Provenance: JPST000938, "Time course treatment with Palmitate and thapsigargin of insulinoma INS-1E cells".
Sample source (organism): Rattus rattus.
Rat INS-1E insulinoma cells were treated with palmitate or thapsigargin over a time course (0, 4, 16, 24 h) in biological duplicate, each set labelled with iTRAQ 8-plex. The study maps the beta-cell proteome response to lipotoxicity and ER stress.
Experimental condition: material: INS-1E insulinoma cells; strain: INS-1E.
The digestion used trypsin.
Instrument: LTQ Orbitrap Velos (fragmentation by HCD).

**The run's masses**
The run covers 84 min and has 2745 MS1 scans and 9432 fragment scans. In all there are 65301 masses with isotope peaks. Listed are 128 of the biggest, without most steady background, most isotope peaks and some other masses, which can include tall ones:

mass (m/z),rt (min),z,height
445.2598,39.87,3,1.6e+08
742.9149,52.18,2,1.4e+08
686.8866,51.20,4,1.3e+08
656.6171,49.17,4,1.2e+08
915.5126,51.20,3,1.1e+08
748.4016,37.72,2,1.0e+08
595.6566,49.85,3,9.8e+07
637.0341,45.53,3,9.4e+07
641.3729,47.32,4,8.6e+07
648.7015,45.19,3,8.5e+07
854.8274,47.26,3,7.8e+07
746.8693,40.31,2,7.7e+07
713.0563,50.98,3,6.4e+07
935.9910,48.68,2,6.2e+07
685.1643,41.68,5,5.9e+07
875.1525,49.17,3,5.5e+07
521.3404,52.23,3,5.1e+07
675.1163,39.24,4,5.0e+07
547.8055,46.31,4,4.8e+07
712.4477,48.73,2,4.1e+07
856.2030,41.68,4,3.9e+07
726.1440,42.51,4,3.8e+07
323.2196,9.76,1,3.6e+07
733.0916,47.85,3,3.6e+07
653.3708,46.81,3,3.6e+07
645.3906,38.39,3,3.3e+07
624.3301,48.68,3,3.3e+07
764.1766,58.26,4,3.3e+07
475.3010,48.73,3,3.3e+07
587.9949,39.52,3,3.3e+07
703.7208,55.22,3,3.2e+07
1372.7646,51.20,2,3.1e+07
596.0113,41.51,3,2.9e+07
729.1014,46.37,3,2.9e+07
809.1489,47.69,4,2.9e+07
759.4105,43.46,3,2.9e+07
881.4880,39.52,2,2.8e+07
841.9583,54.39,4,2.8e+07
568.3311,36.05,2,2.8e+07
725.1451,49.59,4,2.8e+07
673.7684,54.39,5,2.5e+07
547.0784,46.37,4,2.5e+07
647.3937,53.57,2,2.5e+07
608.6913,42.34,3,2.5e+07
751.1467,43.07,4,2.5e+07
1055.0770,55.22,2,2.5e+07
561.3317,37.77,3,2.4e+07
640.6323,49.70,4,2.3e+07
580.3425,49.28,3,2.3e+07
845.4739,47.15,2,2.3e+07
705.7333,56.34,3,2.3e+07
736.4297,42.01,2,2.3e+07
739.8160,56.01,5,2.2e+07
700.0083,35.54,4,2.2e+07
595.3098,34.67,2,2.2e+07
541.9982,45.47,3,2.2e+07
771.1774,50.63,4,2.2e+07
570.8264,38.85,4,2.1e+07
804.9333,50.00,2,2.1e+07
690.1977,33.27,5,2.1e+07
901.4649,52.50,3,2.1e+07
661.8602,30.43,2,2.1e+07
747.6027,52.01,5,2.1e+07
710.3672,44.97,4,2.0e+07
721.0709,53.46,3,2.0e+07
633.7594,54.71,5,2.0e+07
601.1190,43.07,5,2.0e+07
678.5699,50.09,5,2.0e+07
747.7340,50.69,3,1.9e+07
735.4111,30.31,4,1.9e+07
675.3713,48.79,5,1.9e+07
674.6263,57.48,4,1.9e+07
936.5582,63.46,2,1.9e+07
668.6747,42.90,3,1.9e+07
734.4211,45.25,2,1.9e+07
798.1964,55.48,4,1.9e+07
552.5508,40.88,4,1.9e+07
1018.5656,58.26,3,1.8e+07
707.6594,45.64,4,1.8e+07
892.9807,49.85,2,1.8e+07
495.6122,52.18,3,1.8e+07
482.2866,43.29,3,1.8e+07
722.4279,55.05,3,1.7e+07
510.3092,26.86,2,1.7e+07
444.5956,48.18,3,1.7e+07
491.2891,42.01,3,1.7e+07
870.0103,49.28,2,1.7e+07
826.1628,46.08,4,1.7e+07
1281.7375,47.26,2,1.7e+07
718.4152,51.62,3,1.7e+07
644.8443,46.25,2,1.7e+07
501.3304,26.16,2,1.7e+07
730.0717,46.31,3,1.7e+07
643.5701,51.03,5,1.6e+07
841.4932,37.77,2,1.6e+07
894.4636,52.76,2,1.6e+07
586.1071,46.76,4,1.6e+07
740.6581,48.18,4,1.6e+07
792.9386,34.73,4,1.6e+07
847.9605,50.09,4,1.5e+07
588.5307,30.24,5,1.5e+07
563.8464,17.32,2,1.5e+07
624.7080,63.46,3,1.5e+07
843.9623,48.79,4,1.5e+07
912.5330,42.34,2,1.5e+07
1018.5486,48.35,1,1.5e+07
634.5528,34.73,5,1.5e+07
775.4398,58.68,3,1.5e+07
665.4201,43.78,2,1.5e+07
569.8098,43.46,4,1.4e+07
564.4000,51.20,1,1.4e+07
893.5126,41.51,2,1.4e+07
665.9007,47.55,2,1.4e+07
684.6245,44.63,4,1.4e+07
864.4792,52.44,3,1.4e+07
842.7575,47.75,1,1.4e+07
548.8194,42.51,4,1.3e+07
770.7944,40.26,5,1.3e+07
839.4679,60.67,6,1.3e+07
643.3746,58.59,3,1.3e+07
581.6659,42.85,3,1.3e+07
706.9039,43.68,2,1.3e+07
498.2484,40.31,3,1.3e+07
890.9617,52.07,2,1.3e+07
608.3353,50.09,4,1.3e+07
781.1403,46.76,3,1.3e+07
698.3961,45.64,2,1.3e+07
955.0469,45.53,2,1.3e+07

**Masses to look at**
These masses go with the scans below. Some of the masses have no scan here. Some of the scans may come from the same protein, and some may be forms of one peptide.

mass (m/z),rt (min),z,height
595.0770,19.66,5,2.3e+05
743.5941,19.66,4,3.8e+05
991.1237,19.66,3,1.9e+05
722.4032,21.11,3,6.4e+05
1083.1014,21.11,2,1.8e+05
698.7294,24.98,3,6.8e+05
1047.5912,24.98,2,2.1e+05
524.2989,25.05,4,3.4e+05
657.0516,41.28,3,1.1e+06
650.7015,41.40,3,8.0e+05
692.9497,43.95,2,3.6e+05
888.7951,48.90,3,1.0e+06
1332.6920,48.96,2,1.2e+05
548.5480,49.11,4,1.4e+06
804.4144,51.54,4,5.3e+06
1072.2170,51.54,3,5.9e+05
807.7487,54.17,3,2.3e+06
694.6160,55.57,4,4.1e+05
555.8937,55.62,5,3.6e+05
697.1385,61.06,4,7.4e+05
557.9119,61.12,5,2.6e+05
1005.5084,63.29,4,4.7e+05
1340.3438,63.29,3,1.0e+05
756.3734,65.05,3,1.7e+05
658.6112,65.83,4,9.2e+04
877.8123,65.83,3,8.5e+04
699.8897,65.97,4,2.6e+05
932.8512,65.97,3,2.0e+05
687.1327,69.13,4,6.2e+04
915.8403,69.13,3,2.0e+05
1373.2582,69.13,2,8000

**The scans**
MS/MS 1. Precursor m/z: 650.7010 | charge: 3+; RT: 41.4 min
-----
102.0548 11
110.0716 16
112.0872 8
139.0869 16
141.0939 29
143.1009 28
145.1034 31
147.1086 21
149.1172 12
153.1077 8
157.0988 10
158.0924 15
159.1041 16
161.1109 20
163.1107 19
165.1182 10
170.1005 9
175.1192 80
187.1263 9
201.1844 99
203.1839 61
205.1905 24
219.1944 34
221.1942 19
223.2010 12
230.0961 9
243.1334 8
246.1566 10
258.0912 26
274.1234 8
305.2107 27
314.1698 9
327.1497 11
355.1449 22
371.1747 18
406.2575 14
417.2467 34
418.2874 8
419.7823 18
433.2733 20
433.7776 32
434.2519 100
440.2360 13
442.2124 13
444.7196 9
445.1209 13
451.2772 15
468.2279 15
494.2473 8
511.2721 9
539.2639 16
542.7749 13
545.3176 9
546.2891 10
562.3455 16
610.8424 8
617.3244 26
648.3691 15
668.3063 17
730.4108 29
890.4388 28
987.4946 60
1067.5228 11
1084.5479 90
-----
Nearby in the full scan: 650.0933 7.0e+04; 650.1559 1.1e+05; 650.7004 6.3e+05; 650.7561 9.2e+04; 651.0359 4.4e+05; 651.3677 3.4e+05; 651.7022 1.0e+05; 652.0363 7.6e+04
Call: (itraq8)-EK(itraq8)PPC(cam)LAELER (confidence 0.99)
Ions assigned:
- 175.1192: y(1)
- 417.2467: y(3)
- 546.2891: y(4)
- 617.3244: y(5)
- 730.4108: y(6)
- 890.4388: y(7)
- 987.4946: y(8)
- 494.2473: y(8)^2+
- 1084.5479: y(9)
- 542.7749: y(9)^2+
- 434.2519: b(1)
- 433.7776: b(2)^2+
- 610.8424: b(5)^2+
- 158.0924: y(1)-NH3
- 1067.5228: y(9)-NH3
- 406.2575: a(1)
- 314.1698: int LAE
- 355.1449: int PPC(cam)
- 371.1747: int PC(cam)L
- 442.2124: int PC(cam)LA
- 468.2279: int PPC(cam)L
- 539.2639: int PPC(cam)LA
- 668.3063: int PPC(cam)LAE
- 102.0548: Imm-E
- 112.0872: Imm-R-NH3
- 305.2107: intact tag

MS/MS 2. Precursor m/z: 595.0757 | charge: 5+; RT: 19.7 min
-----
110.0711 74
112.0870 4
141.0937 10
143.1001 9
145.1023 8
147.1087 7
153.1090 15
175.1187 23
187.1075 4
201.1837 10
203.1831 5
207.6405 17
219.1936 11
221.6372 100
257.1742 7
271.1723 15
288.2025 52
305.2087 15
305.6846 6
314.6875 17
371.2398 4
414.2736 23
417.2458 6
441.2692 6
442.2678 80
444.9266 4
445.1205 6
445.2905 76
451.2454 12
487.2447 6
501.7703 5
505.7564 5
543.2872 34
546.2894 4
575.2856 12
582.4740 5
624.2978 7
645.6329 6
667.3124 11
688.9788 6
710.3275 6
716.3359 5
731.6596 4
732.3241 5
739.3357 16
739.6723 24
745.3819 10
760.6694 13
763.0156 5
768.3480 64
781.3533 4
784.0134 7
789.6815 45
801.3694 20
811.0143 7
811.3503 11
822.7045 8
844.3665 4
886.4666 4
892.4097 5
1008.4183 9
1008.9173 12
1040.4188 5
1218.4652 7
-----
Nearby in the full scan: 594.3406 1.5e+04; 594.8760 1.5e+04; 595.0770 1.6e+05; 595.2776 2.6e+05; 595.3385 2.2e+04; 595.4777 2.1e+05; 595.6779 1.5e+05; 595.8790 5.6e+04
Call: (itraq8)-HVSSEEAM(ox)REC(cam)ADM(ox)TRAQEELR (confidence 0.99)
Ions assigned:
- 175.1187: y(1)
- 288.2025: y(2)
- 417.2458: y(3)
- 546.2894: y(4)
- 745.3819: y(6)
- 451.2454: y(7)^2+
- 501.7703: y(8)^2+
- 575.2856: y(9)^2+
- 811.0143: y(20)^3+
- 442.2678: b(1)
- 221.6372: b(1)^2+
- 271.1723: b(2)^2+
- 314.6875: b(3)^2+
- 487.2447: b(6)^2+
- 543.2872: y(9)-CH4SO^2+
- 739.3357: y(12)-H2O^2+
- 305.6846: b(3)-H2O^2+
- 414.2736: a(1)
- 187.1075: int VS
- 110.0711: Imm-H
- 112.0870: Imm-R-NH3
- 305.2087: intact tag
- 811.3503: y(20)^3+ M+1

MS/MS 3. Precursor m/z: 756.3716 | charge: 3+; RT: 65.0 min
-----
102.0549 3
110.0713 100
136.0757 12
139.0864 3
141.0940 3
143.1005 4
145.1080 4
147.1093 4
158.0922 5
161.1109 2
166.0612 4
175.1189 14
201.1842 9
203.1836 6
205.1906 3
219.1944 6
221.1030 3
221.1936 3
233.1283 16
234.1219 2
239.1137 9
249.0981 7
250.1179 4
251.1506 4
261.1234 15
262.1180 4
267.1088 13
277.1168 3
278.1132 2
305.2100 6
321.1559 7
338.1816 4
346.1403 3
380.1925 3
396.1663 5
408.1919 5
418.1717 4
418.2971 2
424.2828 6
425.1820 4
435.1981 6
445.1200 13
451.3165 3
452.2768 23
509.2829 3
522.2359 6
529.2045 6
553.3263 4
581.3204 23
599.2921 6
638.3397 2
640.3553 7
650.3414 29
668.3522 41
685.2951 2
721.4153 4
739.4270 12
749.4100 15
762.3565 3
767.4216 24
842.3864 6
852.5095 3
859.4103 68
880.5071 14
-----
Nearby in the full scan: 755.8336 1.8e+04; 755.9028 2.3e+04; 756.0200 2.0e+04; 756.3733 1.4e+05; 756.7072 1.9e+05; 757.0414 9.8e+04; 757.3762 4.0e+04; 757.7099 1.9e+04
Call: (itraq8)-FESVIHEFDPYFNYR (confidence 0.99)
Ions assigned:
- 175.1189: y(1)
- 338.1816: y(2)
- 599.2921: y(4)
- 762.3565: y(5)
- 859.4103: y(6)
- 452.2768: b(1)
- 581.3204: b(2)
- 668.3522: b(3)
- 767.4216: b(4)
- 880.5071: b(5)
- 509.2829: b(6)^2+
- 158.0922: y(1)-NH3
- 321.1559: y(2)-NH3
- 435.1981: y(3)-NH3
- 842.3864: y(6)-NH3
- 685.2951: y(10)-H2O^2+
- 650.3414: b(3)-H2O
- 749.4100: b(4)-H2O
- 638.3397: b(8)-H2O^2+
- 424.2828: a(1)
- 553.3263: a(2)
- 640.3553: a(3)
- 739.4270: a(4)
- 852.5095: a(5)
- 233.1283: int PY-CO
- 234.1219: int FN-CO
- 239.1137: int HE-CO
- 249.0981: int HE-H2O
- 250.1179: int NY-CO
- 251.1506: int IH
- 261.1234: int PY
- 262.1180: int FN
- 267.1088: int HE
- 277.1168: int EF
- 278.1132: int NY
- 380.1925: int IHE
- 408.1919: int PYF
- 425.1820: int YFN
- 522.2359: int PYFN
- 529.2045: int HEFD
- 102.0549: Imm-E
- 110.0713: Imm-H
- 136.0757: Imm-Y
- 305.2100: intact tag

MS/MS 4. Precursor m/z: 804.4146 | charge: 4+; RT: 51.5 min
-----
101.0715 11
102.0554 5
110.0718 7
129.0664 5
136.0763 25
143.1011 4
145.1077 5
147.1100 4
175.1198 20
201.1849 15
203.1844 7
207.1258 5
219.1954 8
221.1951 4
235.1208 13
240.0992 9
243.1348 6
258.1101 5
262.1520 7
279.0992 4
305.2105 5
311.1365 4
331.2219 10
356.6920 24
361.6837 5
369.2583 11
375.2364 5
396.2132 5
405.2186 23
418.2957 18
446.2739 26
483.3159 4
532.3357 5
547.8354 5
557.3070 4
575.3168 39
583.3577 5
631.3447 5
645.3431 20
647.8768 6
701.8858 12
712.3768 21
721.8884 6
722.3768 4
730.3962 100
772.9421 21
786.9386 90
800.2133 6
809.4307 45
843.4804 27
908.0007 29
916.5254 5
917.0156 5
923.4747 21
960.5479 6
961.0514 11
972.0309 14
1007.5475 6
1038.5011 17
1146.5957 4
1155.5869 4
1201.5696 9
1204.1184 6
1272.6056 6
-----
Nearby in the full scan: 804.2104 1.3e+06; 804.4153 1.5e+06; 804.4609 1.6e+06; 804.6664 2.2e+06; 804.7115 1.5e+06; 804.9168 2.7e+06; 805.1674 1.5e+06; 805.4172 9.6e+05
Call: (itraq8)-LNQSQREELGLIEQAYDNPHEALSR (confidence 0.99)
Ions assigned:
- 175.1198: y(1)
- 262.1520: y(2)
- 375.2364: y(3)
- 446.2739: y(4)
- 575.3168: y(5)
- 712.3768: y(6)
- 356.6920: y(6)^2+
- 809.4307: y(7)
- 405.2186: y(7)^2+
- 923.4747: y(8)
- 1038.5011: y(9)
- 1201.5696: y(10)
- 1272.6056: y(11)
- 418.2957: b(1)
- 645.3431: b(8)^2+
- 701.8858: b(9)^2+
- 730.3962: b(10)^2+
- 786.9386: b(11)^2+
- 843.4804: b(12)^2+
- 908.0007: b(13)^2+
- 972.0309: b(14)^2+
- 1007.5475: b(15)^2+
- 1146.5957: b(17)^2+
- 557.3070: y(5)-H2O
- 396.2132: y(7)-H2O^2+
- 721.8884: b(10)-NH3^2+
- 207.1258: int PH-CO
- 235.1208: int PH
- 240.0992: int EQ-H2O
- 243.1348: int EL
- 258.1101: int EQ
- 279.0992: int YD
- 101.0715: Imm-Q
- 102.0554: Imm-E
- 110.0718: Imm-H
- 136.0763: Imm-Y
- 305.2105: intact tag

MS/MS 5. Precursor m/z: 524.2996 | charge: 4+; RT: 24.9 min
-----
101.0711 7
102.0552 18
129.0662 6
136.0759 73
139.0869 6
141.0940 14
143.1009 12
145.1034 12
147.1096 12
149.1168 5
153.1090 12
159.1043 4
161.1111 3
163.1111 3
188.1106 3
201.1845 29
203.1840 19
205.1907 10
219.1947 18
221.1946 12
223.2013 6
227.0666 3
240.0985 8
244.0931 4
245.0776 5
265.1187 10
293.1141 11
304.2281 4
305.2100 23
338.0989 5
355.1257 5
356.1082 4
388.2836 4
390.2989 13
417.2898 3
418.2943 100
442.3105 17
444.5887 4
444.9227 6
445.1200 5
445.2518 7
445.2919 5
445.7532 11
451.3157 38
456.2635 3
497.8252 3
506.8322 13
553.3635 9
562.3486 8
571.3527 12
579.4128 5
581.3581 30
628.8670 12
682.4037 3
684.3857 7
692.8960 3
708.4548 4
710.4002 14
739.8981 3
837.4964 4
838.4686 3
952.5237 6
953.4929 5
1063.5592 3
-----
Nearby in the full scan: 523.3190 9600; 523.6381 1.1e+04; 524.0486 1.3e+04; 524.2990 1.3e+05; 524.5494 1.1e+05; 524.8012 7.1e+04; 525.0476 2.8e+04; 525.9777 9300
Call: (itraq8)-IYEQDEEK(itraq8)K(itraq8) (confidence 0.99)
Ions assigned:
- 451.3157: y(1)
- 442.3105: y(2)^2+
- 506.8322: y(3)^2+
- 571.3527: y(4)^2+
- 628.8670: y(5)^2+
- 692.8960: y(6)^2+
- 418.2943: b(1)
- 581.3581: b(2)
- 710.4002: b(3)
- 953.4929: b(5)
- 497.8252: y(3)-H2O^2+
- 562.3486: y(4)-H2O^2+
- 684.3857: y(6)-NH3^2+
- 390.2989: a(1)
- 553.3635: a(2)
- 682.4037: a(3)
- 227.0666: int DE-H2O
- 244.0931: int QD
- 245.0776: int DE
- 265.1187: int YE-CO
- 293.1141: int YE
- 101.0711: Imm-Q
- 102.0552: Imm-E
- 136.0759: Imm-Y
- 305.2100: intact tag

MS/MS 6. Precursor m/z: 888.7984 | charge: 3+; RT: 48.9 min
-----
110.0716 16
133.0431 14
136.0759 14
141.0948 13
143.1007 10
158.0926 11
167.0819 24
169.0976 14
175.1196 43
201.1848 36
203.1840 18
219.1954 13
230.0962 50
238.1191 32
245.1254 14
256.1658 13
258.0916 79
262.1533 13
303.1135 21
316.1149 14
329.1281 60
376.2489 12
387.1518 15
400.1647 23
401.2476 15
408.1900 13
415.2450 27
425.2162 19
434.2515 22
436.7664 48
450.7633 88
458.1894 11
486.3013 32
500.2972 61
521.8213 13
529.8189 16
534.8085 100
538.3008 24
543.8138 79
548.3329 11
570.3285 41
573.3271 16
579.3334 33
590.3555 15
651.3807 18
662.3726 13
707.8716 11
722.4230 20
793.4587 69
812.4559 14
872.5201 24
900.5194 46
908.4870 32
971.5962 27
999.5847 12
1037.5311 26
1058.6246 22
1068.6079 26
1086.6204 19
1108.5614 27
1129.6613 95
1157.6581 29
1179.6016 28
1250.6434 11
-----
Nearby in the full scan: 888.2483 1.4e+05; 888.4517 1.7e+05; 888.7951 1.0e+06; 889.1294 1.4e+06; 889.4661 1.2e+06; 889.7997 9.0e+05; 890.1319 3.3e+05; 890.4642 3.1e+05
Call: (itraq8)-ERPAAAVSAPC(cam)AAAEDAAILYSR (confidence 0.99)
Ions assigned:
- 175.1196: y(1)
- 262.1533: y(2)
- 425.2162: y(3)
- 538.3008: y(4)
- 651.3807: y(5)
- 722.4230: y(6)
- 793.4587: y(7)
- 908.4870: y(8)
- 1037.5311: y(9)
- 1108.5614: y(10)
- 1179.6016: y(11)
- 1250.6434: y(12)
- 434.2515: b(1)
- 590.3555: b(2)
- 415.2450: b(5)^2+
- 900.5194: b(6)
- 450.7633: b(6)^2+
- 999.5847: b(7)
- 500.2972: b(7)^2+
- 1086.6204: b(8)
- 543.8138: b(8)^2+
- 1157.6581: b(9)
- 579.3334: b(9)^2+
- 707.8716: b(11)^2+
- 158.0926: y(1)-NH3
- 245.1254: y(2)-NH3
- 408.1900: y(3)-NH3
- 573.3271: b(2)-NH3
- 812.4559: b(5)-NH3
- 1068.6079: b(8)-H2O
- 534.8085: b(8)-H2O^2+
- 570.3285: b(9)-H2O^2+
- 872.5201: a(6)
- 971.5962: a(7)
- 1058.6246: a(8)
- 1129.6613: a(9)
- 169.0976: int PA
- 230.0962: int PC(cam)-CO
- 256.1658: int AAI
- 258.0916: int PC(cam)
- 303.1135: int C(cam)AA
- 316.1149: int AED
- 329.1281: int APC(cam)
- 387.1518: int AAED
- 400.1647: int APC(cam)A
- 133.0431: Imm-C(cam)
- 136.0759: Imm-Y

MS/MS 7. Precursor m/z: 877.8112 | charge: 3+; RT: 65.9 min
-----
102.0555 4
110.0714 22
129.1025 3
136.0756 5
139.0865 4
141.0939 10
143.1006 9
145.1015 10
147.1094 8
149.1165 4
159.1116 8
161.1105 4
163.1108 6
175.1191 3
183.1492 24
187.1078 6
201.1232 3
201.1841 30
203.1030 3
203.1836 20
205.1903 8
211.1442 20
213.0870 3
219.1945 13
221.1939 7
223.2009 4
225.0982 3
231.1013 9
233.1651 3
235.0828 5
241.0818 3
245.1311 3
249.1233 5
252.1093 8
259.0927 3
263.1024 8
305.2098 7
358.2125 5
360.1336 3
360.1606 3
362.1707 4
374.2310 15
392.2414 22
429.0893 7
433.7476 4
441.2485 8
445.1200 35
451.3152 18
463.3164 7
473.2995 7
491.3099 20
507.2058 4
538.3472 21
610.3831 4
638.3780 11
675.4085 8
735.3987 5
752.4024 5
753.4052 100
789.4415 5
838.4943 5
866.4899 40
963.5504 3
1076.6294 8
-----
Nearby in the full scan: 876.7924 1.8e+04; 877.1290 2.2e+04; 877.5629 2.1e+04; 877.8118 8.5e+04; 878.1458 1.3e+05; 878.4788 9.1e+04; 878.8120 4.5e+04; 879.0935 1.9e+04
Call: (itraq8)-SVFDIPIFTEEFLNHSK(itraq8) (confidence 0.99)
Ions assigned:
- 451.3152: y(1)
- 538.3472: y(2)
- 675.4085: y(3)
- 789.4415: y(4)
- 392.2414: b(1)
- 491.3099: b(2)
- 638.3780: b(3)
- 753.4052: b(4)
- 866.4899: b(5)
- 963.5504: b(6)
- 1076.6294: b(7)
- 473.2995: b(2)-H2O
- 735.3987: b(4)-H2O
- 463.3164: a(2)
- 610.3831: a(3)
- 838.4943: a(5)
- 183.1492: int IP-CO
- 211.1442: int IP
- 225.0982: int HS
- 241.0818: int EE-H2O
- 249.1233: int FT
- 252.1093: int NH
- 259.0927: int EE
- 263.1024: int FD
- 358.2125: int PIF
- 360.1336: int TEE
- 362.1707: int VFD
- 507.2058: int FTEE
- 102.0555: Imm-E
- 110.0714: Imm-H
- 305.2098: intact tag

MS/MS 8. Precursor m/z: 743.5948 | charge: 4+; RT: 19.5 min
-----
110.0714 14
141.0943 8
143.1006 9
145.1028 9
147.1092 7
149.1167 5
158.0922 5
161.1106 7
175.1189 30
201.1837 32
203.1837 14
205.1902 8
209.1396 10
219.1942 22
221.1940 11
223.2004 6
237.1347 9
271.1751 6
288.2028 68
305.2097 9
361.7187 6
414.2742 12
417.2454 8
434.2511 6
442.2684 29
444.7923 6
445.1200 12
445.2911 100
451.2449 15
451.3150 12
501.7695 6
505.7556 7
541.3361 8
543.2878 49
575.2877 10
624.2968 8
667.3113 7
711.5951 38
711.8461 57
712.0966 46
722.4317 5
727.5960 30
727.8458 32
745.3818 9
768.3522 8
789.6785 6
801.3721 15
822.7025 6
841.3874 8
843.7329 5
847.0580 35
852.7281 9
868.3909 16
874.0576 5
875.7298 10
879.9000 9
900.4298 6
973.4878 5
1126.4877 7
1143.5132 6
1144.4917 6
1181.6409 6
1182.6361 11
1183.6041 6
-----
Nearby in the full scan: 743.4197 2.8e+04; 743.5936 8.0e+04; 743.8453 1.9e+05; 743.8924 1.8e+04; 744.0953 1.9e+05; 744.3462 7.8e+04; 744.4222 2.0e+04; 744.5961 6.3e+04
The same neutral mass as scan 2, in a different charge state and at about the same time. Recurring here: that scan's b(2)^2+, y(1), y(2), y(3), y(6), y(7)^2+, y(8)^2+ and y(9)^2+.
Call: (itraq8)-HVSSEEAM(ox)REC(cam)ADM(ox)TRAQEELR (confidence 0.90)
Ions assigned:
- 175.1189: y(1)
- 288.2028: y(2)
- 417.2454: y(3)
- 745.3818: y(6)
- 451.2449: y(7)^2+
- 501.7695: y(8)^2+
- 575.2877: y(9)^2+
- 442.2684: b(1)
- 541.3361: b(2)
- 271.1751: b(2)^2+
- 973.4878: b(6)
- 158.0922: y(1)-NH3
- 543.2878: y(9)-CH4SO^2+
- 414.2742: a(1)
- 727.5960: p-CH4SO^4+
- 110.0714: Imm-H
- 305.2097: intact tag
- 727.8458: p-CH4SO^4+ M+1

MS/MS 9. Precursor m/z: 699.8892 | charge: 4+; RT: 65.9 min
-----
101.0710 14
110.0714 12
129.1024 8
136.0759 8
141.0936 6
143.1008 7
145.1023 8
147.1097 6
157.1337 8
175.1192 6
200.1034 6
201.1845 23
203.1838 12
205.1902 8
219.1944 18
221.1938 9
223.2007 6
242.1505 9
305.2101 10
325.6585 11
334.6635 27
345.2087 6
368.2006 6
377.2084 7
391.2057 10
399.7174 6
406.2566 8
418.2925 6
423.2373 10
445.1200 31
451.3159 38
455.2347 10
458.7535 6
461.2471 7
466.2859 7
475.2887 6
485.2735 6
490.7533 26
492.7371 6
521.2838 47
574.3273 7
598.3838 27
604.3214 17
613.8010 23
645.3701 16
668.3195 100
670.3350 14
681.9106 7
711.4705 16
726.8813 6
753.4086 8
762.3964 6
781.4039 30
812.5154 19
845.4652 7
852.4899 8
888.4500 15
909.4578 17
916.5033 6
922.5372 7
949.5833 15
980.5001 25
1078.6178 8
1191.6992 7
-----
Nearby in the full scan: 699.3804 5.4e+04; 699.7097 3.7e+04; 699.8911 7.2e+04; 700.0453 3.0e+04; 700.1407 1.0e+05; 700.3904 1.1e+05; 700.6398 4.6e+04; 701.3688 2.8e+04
Call: (itraq8)-TDM(ox)IQALGGVEGILEHTLFK(itraq8) (confidence 0.99)
Ions assigned:
- 451.3159: y(1)
- 598.3838: y(2)
- 711.4705: y(3)
- 812.5154: y(4)
- 949.5833: y(5)
- 475.2887: y(5)^2+
- 1078.6178: y(6)
- 1191.6992: y(7)
- 852.4899: y(13)^2+
- 406.2566: b(1)
- 521.2838: b(2)
- 668.3195: b(3)
- 781.4039: b(4)
- 909.4578: b(5)
- 980.5001: b(6)
- 466.2859: y(5)-H2O^2+
- 604.3214: b(3)-CH4SO
- 845.4652: b(5)-CH4SO
- 916.5033: b(6)-CH4SO
- 753.4086: a(4)
- 200.1034: int QA
- 242.1505: int IQ
- 101.0710: Imm-Q
- 110.0714: Imm-H
- 305.2101: intact tag

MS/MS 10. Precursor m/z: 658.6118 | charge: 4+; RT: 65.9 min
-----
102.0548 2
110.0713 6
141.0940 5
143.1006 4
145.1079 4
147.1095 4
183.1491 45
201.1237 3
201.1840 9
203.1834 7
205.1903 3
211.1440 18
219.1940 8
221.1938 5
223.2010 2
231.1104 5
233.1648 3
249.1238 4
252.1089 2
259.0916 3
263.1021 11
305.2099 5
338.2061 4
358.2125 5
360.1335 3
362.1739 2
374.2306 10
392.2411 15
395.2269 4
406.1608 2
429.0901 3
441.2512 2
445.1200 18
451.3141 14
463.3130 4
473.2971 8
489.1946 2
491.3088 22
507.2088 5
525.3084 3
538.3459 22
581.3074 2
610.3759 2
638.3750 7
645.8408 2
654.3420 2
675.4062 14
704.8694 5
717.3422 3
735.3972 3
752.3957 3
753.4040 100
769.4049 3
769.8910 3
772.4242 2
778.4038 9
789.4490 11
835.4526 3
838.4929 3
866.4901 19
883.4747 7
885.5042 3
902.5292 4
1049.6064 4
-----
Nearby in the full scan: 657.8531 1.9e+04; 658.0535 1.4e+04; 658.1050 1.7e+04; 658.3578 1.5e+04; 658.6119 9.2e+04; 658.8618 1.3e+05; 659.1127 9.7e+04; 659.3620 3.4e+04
The same neutral mass as scan 7, at another charge and at about the same time. The peaks in common include scan 7's b(2), b(3), b(4), b(5), y(1), y(2), y(3) and y(4).
Call: (itraq8)-SVFDIPIFTEEFLNHSK(itraq8) (confidence 0.99)
Ions assigned:
- 451.3141: y(1)
- 538.3459: y(2)
- 675.4062: y(3)
- 338.2061: y(3)^2+
- 789.4490: y(4)
- 395.2269: y(4)^2+
- 902.5292: y(5)
- 1049.6064: y(6)
- 525.3084: y(6)^2+
- 654.3420: y(8)^2+
- 704.8694: y(9)^2+
- 778.4038: y(10)^2+
- 883.4747: y(12)^2+
- 392.2411: b(1)
- 491.3088: b(2)
- 638.3750: b(3)
- 753.4040: b(4)
- 866.4901: b(5)
- 772.4242: y(4)-NH3
- 885.5042: y(5)-NH3
- 581.3074: y(7)-NH3^2+
- 645.8408: y(8)-NH3^2+
- 769.4049: y(10)-H2O^2+
- 769.8910: y(10)-NH3^2+
- 473.2971: b(2)-H2O
- 735.3972: b(4)-H2O
- 463.3130: a(2)
- 610.3759: a(3)
- 838.4929: a(5)
- 183.1491: int IP-CO
- 211.1440: int IP
- 231.1104: int FT-H2O
- 249.1238: int FT
- 252.1089: int NH
- 259.0916: int EE
- 263.1021: int FD
- 358.2125: int PIF
- 360.1335: int TEE
- 362.1739: int VFD
- 406.1608: int EEF
- 507.2088: int FTEE
- 717.3422: int PIFTEE
- 102.0548: Imm-E
- 110.0713: Imm-H
- 305.2099: intact tag

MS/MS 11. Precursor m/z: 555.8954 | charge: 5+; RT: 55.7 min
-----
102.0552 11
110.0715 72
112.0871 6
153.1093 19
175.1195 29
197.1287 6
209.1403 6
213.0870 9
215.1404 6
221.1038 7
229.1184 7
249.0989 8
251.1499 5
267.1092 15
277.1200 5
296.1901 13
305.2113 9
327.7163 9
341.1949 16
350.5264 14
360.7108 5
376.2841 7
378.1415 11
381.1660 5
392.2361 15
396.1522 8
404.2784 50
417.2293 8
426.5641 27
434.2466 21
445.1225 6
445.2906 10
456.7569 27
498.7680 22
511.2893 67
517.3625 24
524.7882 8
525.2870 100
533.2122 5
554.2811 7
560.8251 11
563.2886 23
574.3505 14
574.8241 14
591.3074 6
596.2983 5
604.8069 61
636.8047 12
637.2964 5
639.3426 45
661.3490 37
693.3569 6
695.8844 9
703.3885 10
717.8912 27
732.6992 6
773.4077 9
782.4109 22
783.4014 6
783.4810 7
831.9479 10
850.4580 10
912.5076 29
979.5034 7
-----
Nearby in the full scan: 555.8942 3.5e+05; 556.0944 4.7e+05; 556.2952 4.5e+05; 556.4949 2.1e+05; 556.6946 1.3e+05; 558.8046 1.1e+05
Call: (itraq8)-VLHEEHVELLM(ox)EEFEFLRR (confidence 0.99)
Ions assigned:
- 175.1195: y(1)
- 296.1901: y(4)^2+
- 360.7108: y(5)^2+
- 434.2466: y(6)^2+
- 498.7680: y(7)^2+
- 563.2886: y(8)^2+
- 636.8047: y(9)^2+
- 693.3569: y(10)^2+
- 404.2784: b(1)
- 517.3625: b(2)
- 327.7163: b(3)^2+
- 392.2361: b(4)^2+
- 912.5076: b(5)
- 456.7569: b(5)^2+
- 525.2870: b(6)^2+
- 350.5264: b(6)^3+
- 574.8241: b(7)^2+
- 639.3426: b(8)^2+
- 426.5641: b(8)^3+
- 695.8844: b(9)^2+
- 574.3505: y(4)-NH3
- 703.3885: y(5)-NH3
- 850.4580: y(6)-NH3
- 979.5034: y(7)-NH3
- 554.2811: y(8)-H2O^2+
- 604.8069: y(9)-CH4SO^2+
- 661.3490: y(10)-CH4SO^2+
- 376.2841: a(1)
- 229.1184: int VE
- 249.0989: int HE-H2O
- 251.1499: int LH
- 267.1092: int HE
- 277.1200: int EF
- 378.1415: int HEE-H2O
- 396.1522: int HEE
- 533.2122: int HEEH
- 102.0552: Imm-E
- 110.0715: Imm-H
- 112.0871: Imm-R-NH3
- 305.2113: intact tag
- 637.2964: y(9)^2+ M+1

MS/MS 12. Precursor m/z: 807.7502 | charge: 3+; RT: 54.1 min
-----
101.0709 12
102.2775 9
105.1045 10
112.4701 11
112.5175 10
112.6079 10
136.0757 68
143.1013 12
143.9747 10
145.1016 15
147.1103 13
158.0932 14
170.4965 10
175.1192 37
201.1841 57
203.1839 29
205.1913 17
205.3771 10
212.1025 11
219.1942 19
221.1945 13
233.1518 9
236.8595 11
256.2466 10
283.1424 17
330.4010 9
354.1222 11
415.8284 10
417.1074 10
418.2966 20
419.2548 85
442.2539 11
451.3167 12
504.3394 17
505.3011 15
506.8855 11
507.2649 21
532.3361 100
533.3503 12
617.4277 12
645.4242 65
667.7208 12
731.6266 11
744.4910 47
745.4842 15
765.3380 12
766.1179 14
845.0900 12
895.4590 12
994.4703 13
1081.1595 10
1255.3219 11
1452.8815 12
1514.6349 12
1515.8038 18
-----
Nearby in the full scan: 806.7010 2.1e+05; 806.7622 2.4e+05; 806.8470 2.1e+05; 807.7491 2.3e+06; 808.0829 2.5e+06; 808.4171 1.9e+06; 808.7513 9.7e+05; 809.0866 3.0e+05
Call: no reliable match

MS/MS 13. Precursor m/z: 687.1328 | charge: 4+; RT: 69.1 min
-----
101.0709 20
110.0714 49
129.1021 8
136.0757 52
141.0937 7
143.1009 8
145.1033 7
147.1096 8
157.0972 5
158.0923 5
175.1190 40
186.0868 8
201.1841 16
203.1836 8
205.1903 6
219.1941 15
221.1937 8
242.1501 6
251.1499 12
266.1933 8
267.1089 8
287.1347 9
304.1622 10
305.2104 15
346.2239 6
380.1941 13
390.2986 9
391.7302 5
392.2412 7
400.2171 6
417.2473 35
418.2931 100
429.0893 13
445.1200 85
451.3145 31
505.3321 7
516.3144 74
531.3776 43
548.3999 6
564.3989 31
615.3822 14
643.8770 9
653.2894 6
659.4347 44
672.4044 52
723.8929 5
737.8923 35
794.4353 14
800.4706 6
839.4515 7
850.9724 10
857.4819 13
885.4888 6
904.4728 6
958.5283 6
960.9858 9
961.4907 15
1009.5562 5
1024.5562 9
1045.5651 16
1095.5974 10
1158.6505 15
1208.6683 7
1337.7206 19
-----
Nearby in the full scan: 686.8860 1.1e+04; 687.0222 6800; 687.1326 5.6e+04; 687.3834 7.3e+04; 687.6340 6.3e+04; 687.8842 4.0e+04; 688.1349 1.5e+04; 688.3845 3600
Call: (itraq8)-LLQYSDALEHLLSTGQGVVLER (confidence 0.99)
Ions assigned:
- 175.1190: y(1)
- 304.1622: y(2)
- 417.2473: y(3)
- 516.3144: y(4)
- 615.3822: y(5)
- 672.4044: y(6)
- 800.4706: y(7)
- 857.4819: y(8)
- 958.5283: y(9)
- 1045.5651: y(10)
- 1158.6505: y(11)
- 418.2931: b(1)
- 531.3776: b(2)
- 659.4347: b(3)
- 1024.5562: b(6)
- 1095.5974: b(7)
- 1208.6683: b(8)
- 1337.7206: b(9)
- 737.8923: b(10)^2+
- 794.4353: b(11)^2+
- 850.9724: b(12)^2+
- 158.0923: y(1)-NH3
- 287.1347: y(2)-NH3
- 400.2171: y(3)-NH3
- 391.7302: y(7)-H2O^2+
- 885.4888: b(13)-H2O^2+
- 390.2986: a(1)
- 129.1021: int GV-CO
- 157.0972: int GV
- 186.0868: int GQ
- 242.1501: int LQ
- 251.1499: int HL
- 267.1089: int EH
- 380.1941: int LEH
- 101.0709: Imm-Q
- 110.0714: Imm-H
- 136.0757: Imm-Y
- 305.2104: intact tag

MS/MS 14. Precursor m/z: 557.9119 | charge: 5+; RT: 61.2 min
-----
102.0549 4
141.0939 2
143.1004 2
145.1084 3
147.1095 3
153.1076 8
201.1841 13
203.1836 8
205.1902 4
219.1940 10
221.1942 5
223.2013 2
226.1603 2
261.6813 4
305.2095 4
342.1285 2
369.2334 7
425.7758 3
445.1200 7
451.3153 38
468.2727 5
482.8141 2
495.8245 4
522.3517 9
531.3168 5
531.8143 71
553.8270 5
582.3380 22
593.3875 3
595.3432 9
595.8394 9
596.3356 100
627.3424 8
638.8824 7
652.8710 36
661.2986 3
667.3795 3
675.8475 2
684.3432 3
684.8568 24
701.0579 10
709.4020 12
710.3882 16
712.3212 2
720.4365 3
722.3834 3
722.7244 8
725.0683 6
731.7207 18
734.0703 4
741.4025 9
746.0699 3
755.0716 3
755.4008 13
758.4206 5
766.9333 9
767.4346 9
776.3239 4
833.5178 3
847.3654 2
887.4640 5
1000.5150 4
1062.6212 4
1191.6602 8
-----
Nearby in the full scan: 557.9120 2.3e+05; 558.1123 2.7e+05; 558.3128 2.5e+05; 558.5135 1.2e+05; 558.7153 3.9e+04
Call: (itraq8)-YLRIPDEIIDM(ox)VREEAAK(itraq8) (confidence 0.99)
Ions assigned:
- 451.3153: y(1)
- 226.1603: y(1)^2+
- 522.3517: y(2)
- 261.6813: y(2)^2+
- 593.3875: y(3)
- 553.8270: y(7)^2+
- 627.3424: y(8)^2+
- 684.8568: y(9)^2+
- 741.4025: y(10)^2+
- 468.2727: b(1)
- 369.2334: b(3)^2+
- 425.7758: b(4)^2+
- 1062.6212: b(6)
- 531.8143: b(6)^2+
- 1191.6602: b(7)
- 596.3356: b(7)^2+
- 652.8710: b(8)^2+
- 766.9333: b(10)^2+
- 731.7207: b(15)^3+
- 755.4008: b(16)^3+
- 595.3432: y(8)-CH4SO^2+
- 675.8475: y(9)-H2O^2+
- 709.4020: y(10)-CH4SO^2+
- 720.4365: b(3)-NH3
- 833.5178: b(4)-NH3
- 758.4206: b(10)-NH3^2+
- 342.1285: int PDE
- 102.0549: Imm-E
- 305.2095: intact tag
- 595.8394: y(8)-CH4SO^2+ M+1
- 767.4346: b(10)^2+ M+1

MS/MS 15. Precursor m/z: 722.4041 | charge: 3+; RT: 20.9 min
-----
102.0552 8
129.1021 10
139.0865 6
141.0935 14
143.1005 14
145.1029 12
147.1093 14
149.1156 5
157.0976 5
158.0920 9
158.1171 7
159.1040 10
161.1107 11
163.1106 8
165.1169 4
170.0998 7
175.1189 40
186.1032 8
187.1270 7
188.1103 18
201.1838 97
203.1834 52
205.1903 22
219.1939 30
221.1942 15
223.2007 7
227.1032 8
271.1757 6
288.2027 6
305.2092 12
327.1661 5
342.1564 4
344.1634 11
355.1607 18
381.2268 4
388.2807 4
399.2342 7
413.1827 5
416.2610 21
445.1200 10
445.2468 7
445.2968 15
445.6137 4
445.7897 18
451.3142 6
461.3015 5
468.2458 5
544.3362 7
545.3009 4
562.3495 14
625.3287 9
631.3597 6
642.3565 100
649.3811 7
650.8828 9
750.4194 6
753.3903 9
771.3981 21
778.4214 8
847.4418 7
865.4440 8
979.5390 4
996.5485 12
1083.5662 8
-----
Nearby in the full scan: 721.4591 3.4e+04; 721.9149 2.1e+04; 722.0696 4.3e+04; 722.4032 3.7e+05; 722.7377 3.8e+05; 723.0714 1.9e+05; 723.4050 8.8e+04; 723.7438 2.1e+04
Call: (ac)-SK(itraq8)SESPK(itraq8)EPEQLR (confidence 0.99)
Ions assigned:
- 175.1189: y(1)
- 288.2027: y(2)
- 416.2610: y(3)
- 545.3009: y(4)
- 642.3565: y(5)
- 771.3981: y(6)
- 650.8828: y(8)^2+
- 562.3495: b(2)
- 649.3811: b(3)
- 778.4214: b(4)
- 158.0920: y(1)-NH3
- 271.1757: y(2)-NH3
- 399.2342: y(3)-NH3
- 625.3287: y(5)-NH3
- 753.3903: y(6)-H2O
- 544.3362: b(2)-H2O
- 847.4418: b(5)-H2O
- 102.0552: a(1)
- 750.4194: a(4)
- 355.1607: int PEQ
- 468.2458: int PEQL
- 305.2092: intact tag

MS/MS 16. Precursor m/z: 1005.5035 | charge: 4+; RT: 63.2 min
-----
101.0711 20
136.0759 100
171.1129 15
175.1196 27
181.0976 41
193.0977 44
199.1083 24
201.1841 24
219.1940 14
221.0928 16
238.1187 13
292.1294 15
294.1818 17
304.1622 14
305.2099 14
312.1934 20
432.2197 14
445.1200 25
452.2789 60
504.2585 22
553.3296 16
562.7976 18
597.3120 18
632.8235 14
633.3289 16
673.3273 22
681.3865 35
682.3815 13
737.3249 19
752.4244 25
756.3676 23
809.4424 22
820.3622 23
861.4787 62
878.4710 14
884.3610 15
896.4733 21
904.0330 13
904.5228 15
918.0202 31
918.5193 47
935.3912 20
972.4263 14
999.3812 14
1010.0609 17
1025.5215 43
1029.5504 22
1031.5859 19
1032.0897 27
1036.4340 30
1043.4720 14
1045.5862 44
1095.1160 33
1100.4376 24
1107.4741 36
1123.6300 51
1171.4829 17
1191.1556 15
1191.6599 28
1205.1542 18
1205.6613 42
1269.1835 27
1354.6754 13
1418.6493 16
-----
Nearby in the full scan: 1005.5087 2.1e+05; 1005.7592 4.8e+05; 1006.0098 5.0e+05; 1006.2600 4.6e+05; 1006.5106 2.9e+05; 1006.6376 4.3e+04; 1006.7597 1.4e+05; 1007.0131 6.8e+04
Call: (itraq8)-FTQAGSEVSALLGRIPSAVGYQPTLATDM(ox)GTM(ox)QER (confidence 0.99)
Ions assigned:
- 175.1196: y(1)
- 304.1622: y(2)
- 432.2197: y(3)
- 737.3249: y(6)
- 884.3610: y(7)
- 999.3812: y(8)
- 1100.4376: y(9)
- 1171.4829: y(10)
- 452.2789: b(1)
- 553.3296: b(2)
- 681.3865: b(3)
- 752.4244: b(4)
- 809.4424: b(5)
- 896.4733: b(6)
- 1025.5215: b(7)
- 861.4787: b(14)^2+
- 918.0202: b(15)^2+
- 1010.0609: b(17)^2+
- 1045.5862: b(18)^2+
- 1095.1160: b(19)^2+
- 1123.6300: b(20)^2+
- 1205.1542: b(21)^2+
- 1269.1835: b(22)^2+
- 673.3273: y(6)-CH4SO
- 820.3622: y(7)-CH4SO
- 935.3912: y(8)-CH4SO
- 1036.4340: y(9)-CH4SO
- 1107.4741: y(10)-CH4SO
- 1418.6493: y(13)-CH4SO
- 878.4710: b(6)-H2O
- 171.1129: int LG
- 181.0976: int PT-H2O
- 193.0977: int GY-CO
- 199.1083: int PT
- 221.0928: int GY
- 292.1294: int YQ
- 294.1818: int PTL-H2O
- 312.1934: int PTL
- 101.0711: Imm-Q
- 136.0759: Imm-Y
- 305.2099: intact tag
- 682.3815: b(3) M+1
- 918.5193: b(15)^2+ M+1
- 1205.6613: b(21)^2+ M+1

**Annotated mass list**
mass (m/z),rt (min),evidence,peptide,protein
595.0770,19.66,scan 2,(itraq8)-HVSSEEAM(ox)REC(cam)ADM(ox)TRAQEELR,Tceal5
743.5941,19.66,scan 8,(itraq8)-HVSSEEAM(ox)REC(cam)ADM(ox)TRAQEELR,Tceal5
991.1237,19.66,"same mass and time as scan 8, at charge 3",(itraq8)-HVSSEEAM(ox)REC(cam)ADM(ox)TRAQEELR,Tceal5
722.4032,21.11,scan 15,(ac)-SK(itraq8)SESPK(itraq8)EPEQLR,Hnrnpa1
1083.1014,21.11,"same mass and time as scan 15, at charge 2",(ac)-SK(itraq8)SESPK(itraq8)EPEQLR,Hnrnpa1
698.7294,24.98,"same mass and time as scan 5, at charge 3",(itraq8)-IYEQDEEK(itraq8)K(itraq8),Glod4
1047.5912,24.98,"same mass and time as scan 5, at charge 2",(itraq8)-IYEQDEEK(itraq8)K(itraq8),Glod4
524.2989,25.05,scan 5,(itraq8)-IYEQDEEK(itraq8)K(itraq8),Glod4
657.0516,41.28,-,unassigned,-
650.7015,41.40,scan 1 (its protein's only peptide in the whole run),(itraq8)-EK(itraq8)PPC(cam)LAELER,Spock2 (rests on one peptide)
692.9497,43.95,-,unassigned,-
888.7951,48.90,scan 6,(itraq8)-ERPAAAVSAPC(cam)AAAEDAAILYSR,Eprs1
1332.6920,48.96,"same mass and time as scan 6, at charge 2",(itraq8)-ERPAAAVSAPC(cam)AAAEDAAILYSR,Eprs1
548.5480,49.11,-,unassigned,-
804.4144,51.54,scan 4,(itraq8)-LNQSQREELGLIEQAYDNPHEALSR,Prpf8
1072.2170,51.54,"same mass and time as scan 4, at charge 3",(itraq8)-LNQSQREELGLIEQAYDNPHEALSR,Prpf8
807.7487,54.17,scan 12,unassigned,-
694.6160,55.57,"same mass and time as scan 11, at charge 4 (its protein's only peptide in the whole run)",(itraq8)-VLHEEHVELLM(ox)EEFEFLRR,Blvra (rests on one peptide)
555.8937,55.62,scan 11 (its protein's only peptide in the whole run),(itraq8)-VLHEEHVELLM(ox)EEFEFLRR,Blvra (rests on one peptide)
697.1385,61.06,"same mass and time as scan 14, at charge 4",(itraq8)-YLRIPDEIIDM(ox)VREEAAK(itraq8),Lsm4
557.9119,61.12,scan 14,(itraq8)-YLRIPDEIIDM(ox)VREEAAK(itraq8),Lsm4
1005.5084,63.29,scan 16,(itraq8)-FTQAGSEVSALLGRIPSAVGYQPTLATDM(ox)GTM(ox)QER,Atp5f1b
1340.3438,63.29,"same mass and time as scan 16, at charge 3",(itraq8)-FTQAGSEVSALLGRIPSAVGYQPTLATDM(ox)GTM(ox)QER,Atp5f1b
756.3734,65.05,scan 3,(itraq8)-FESVIHEFDPYFNYR,Stt3a
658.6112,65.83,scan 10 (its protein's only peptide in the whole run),(itraq8)-SVFDIPIFTEEFLNHSK(itraq8),Hmg20a (rests on one peptide)
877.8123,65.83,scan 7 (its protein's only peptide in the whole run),(itraq8)-SVFDIPIFTEEFLNHSK(itraq8),Hmg20a (rests on one peptide)
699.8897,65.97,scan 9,(itraq8)-TDM(ox)IQALGGVEGILEHTLFK(itraq8),Prpf8
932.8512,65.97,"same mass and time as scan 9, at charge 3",(itraq8)-TDM(ox)IQALGGVEGILEHTLFK(itraq8),Prpf8
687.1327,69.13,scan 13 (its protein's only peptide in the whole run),(itraq8)-LLQYSDALEHLLSTGQGVVLER,Ndufa10 (rests on one peptide)
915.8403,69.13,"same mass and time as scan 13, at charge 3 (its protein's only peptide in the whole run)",(itraq8)-LLQYSDALEHLLSTGQGVVLER,Ndufa10 (rests on one peptide)
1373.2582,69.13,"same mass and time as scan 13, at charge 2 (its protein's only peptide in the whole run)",(itraq8)-LLQYSDALEHLLSTGQGVVLER,Ndufa10 (rests on one peptide)

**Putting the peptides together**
- Scans 4 and 9: 2 peptides of Pre-mRNA-processing-splicing factor 8 (Prpf8, G3V6H2, Rattus norvegicus). These scans cover residues 856-880 and 1472-1491 of its 2335 residues.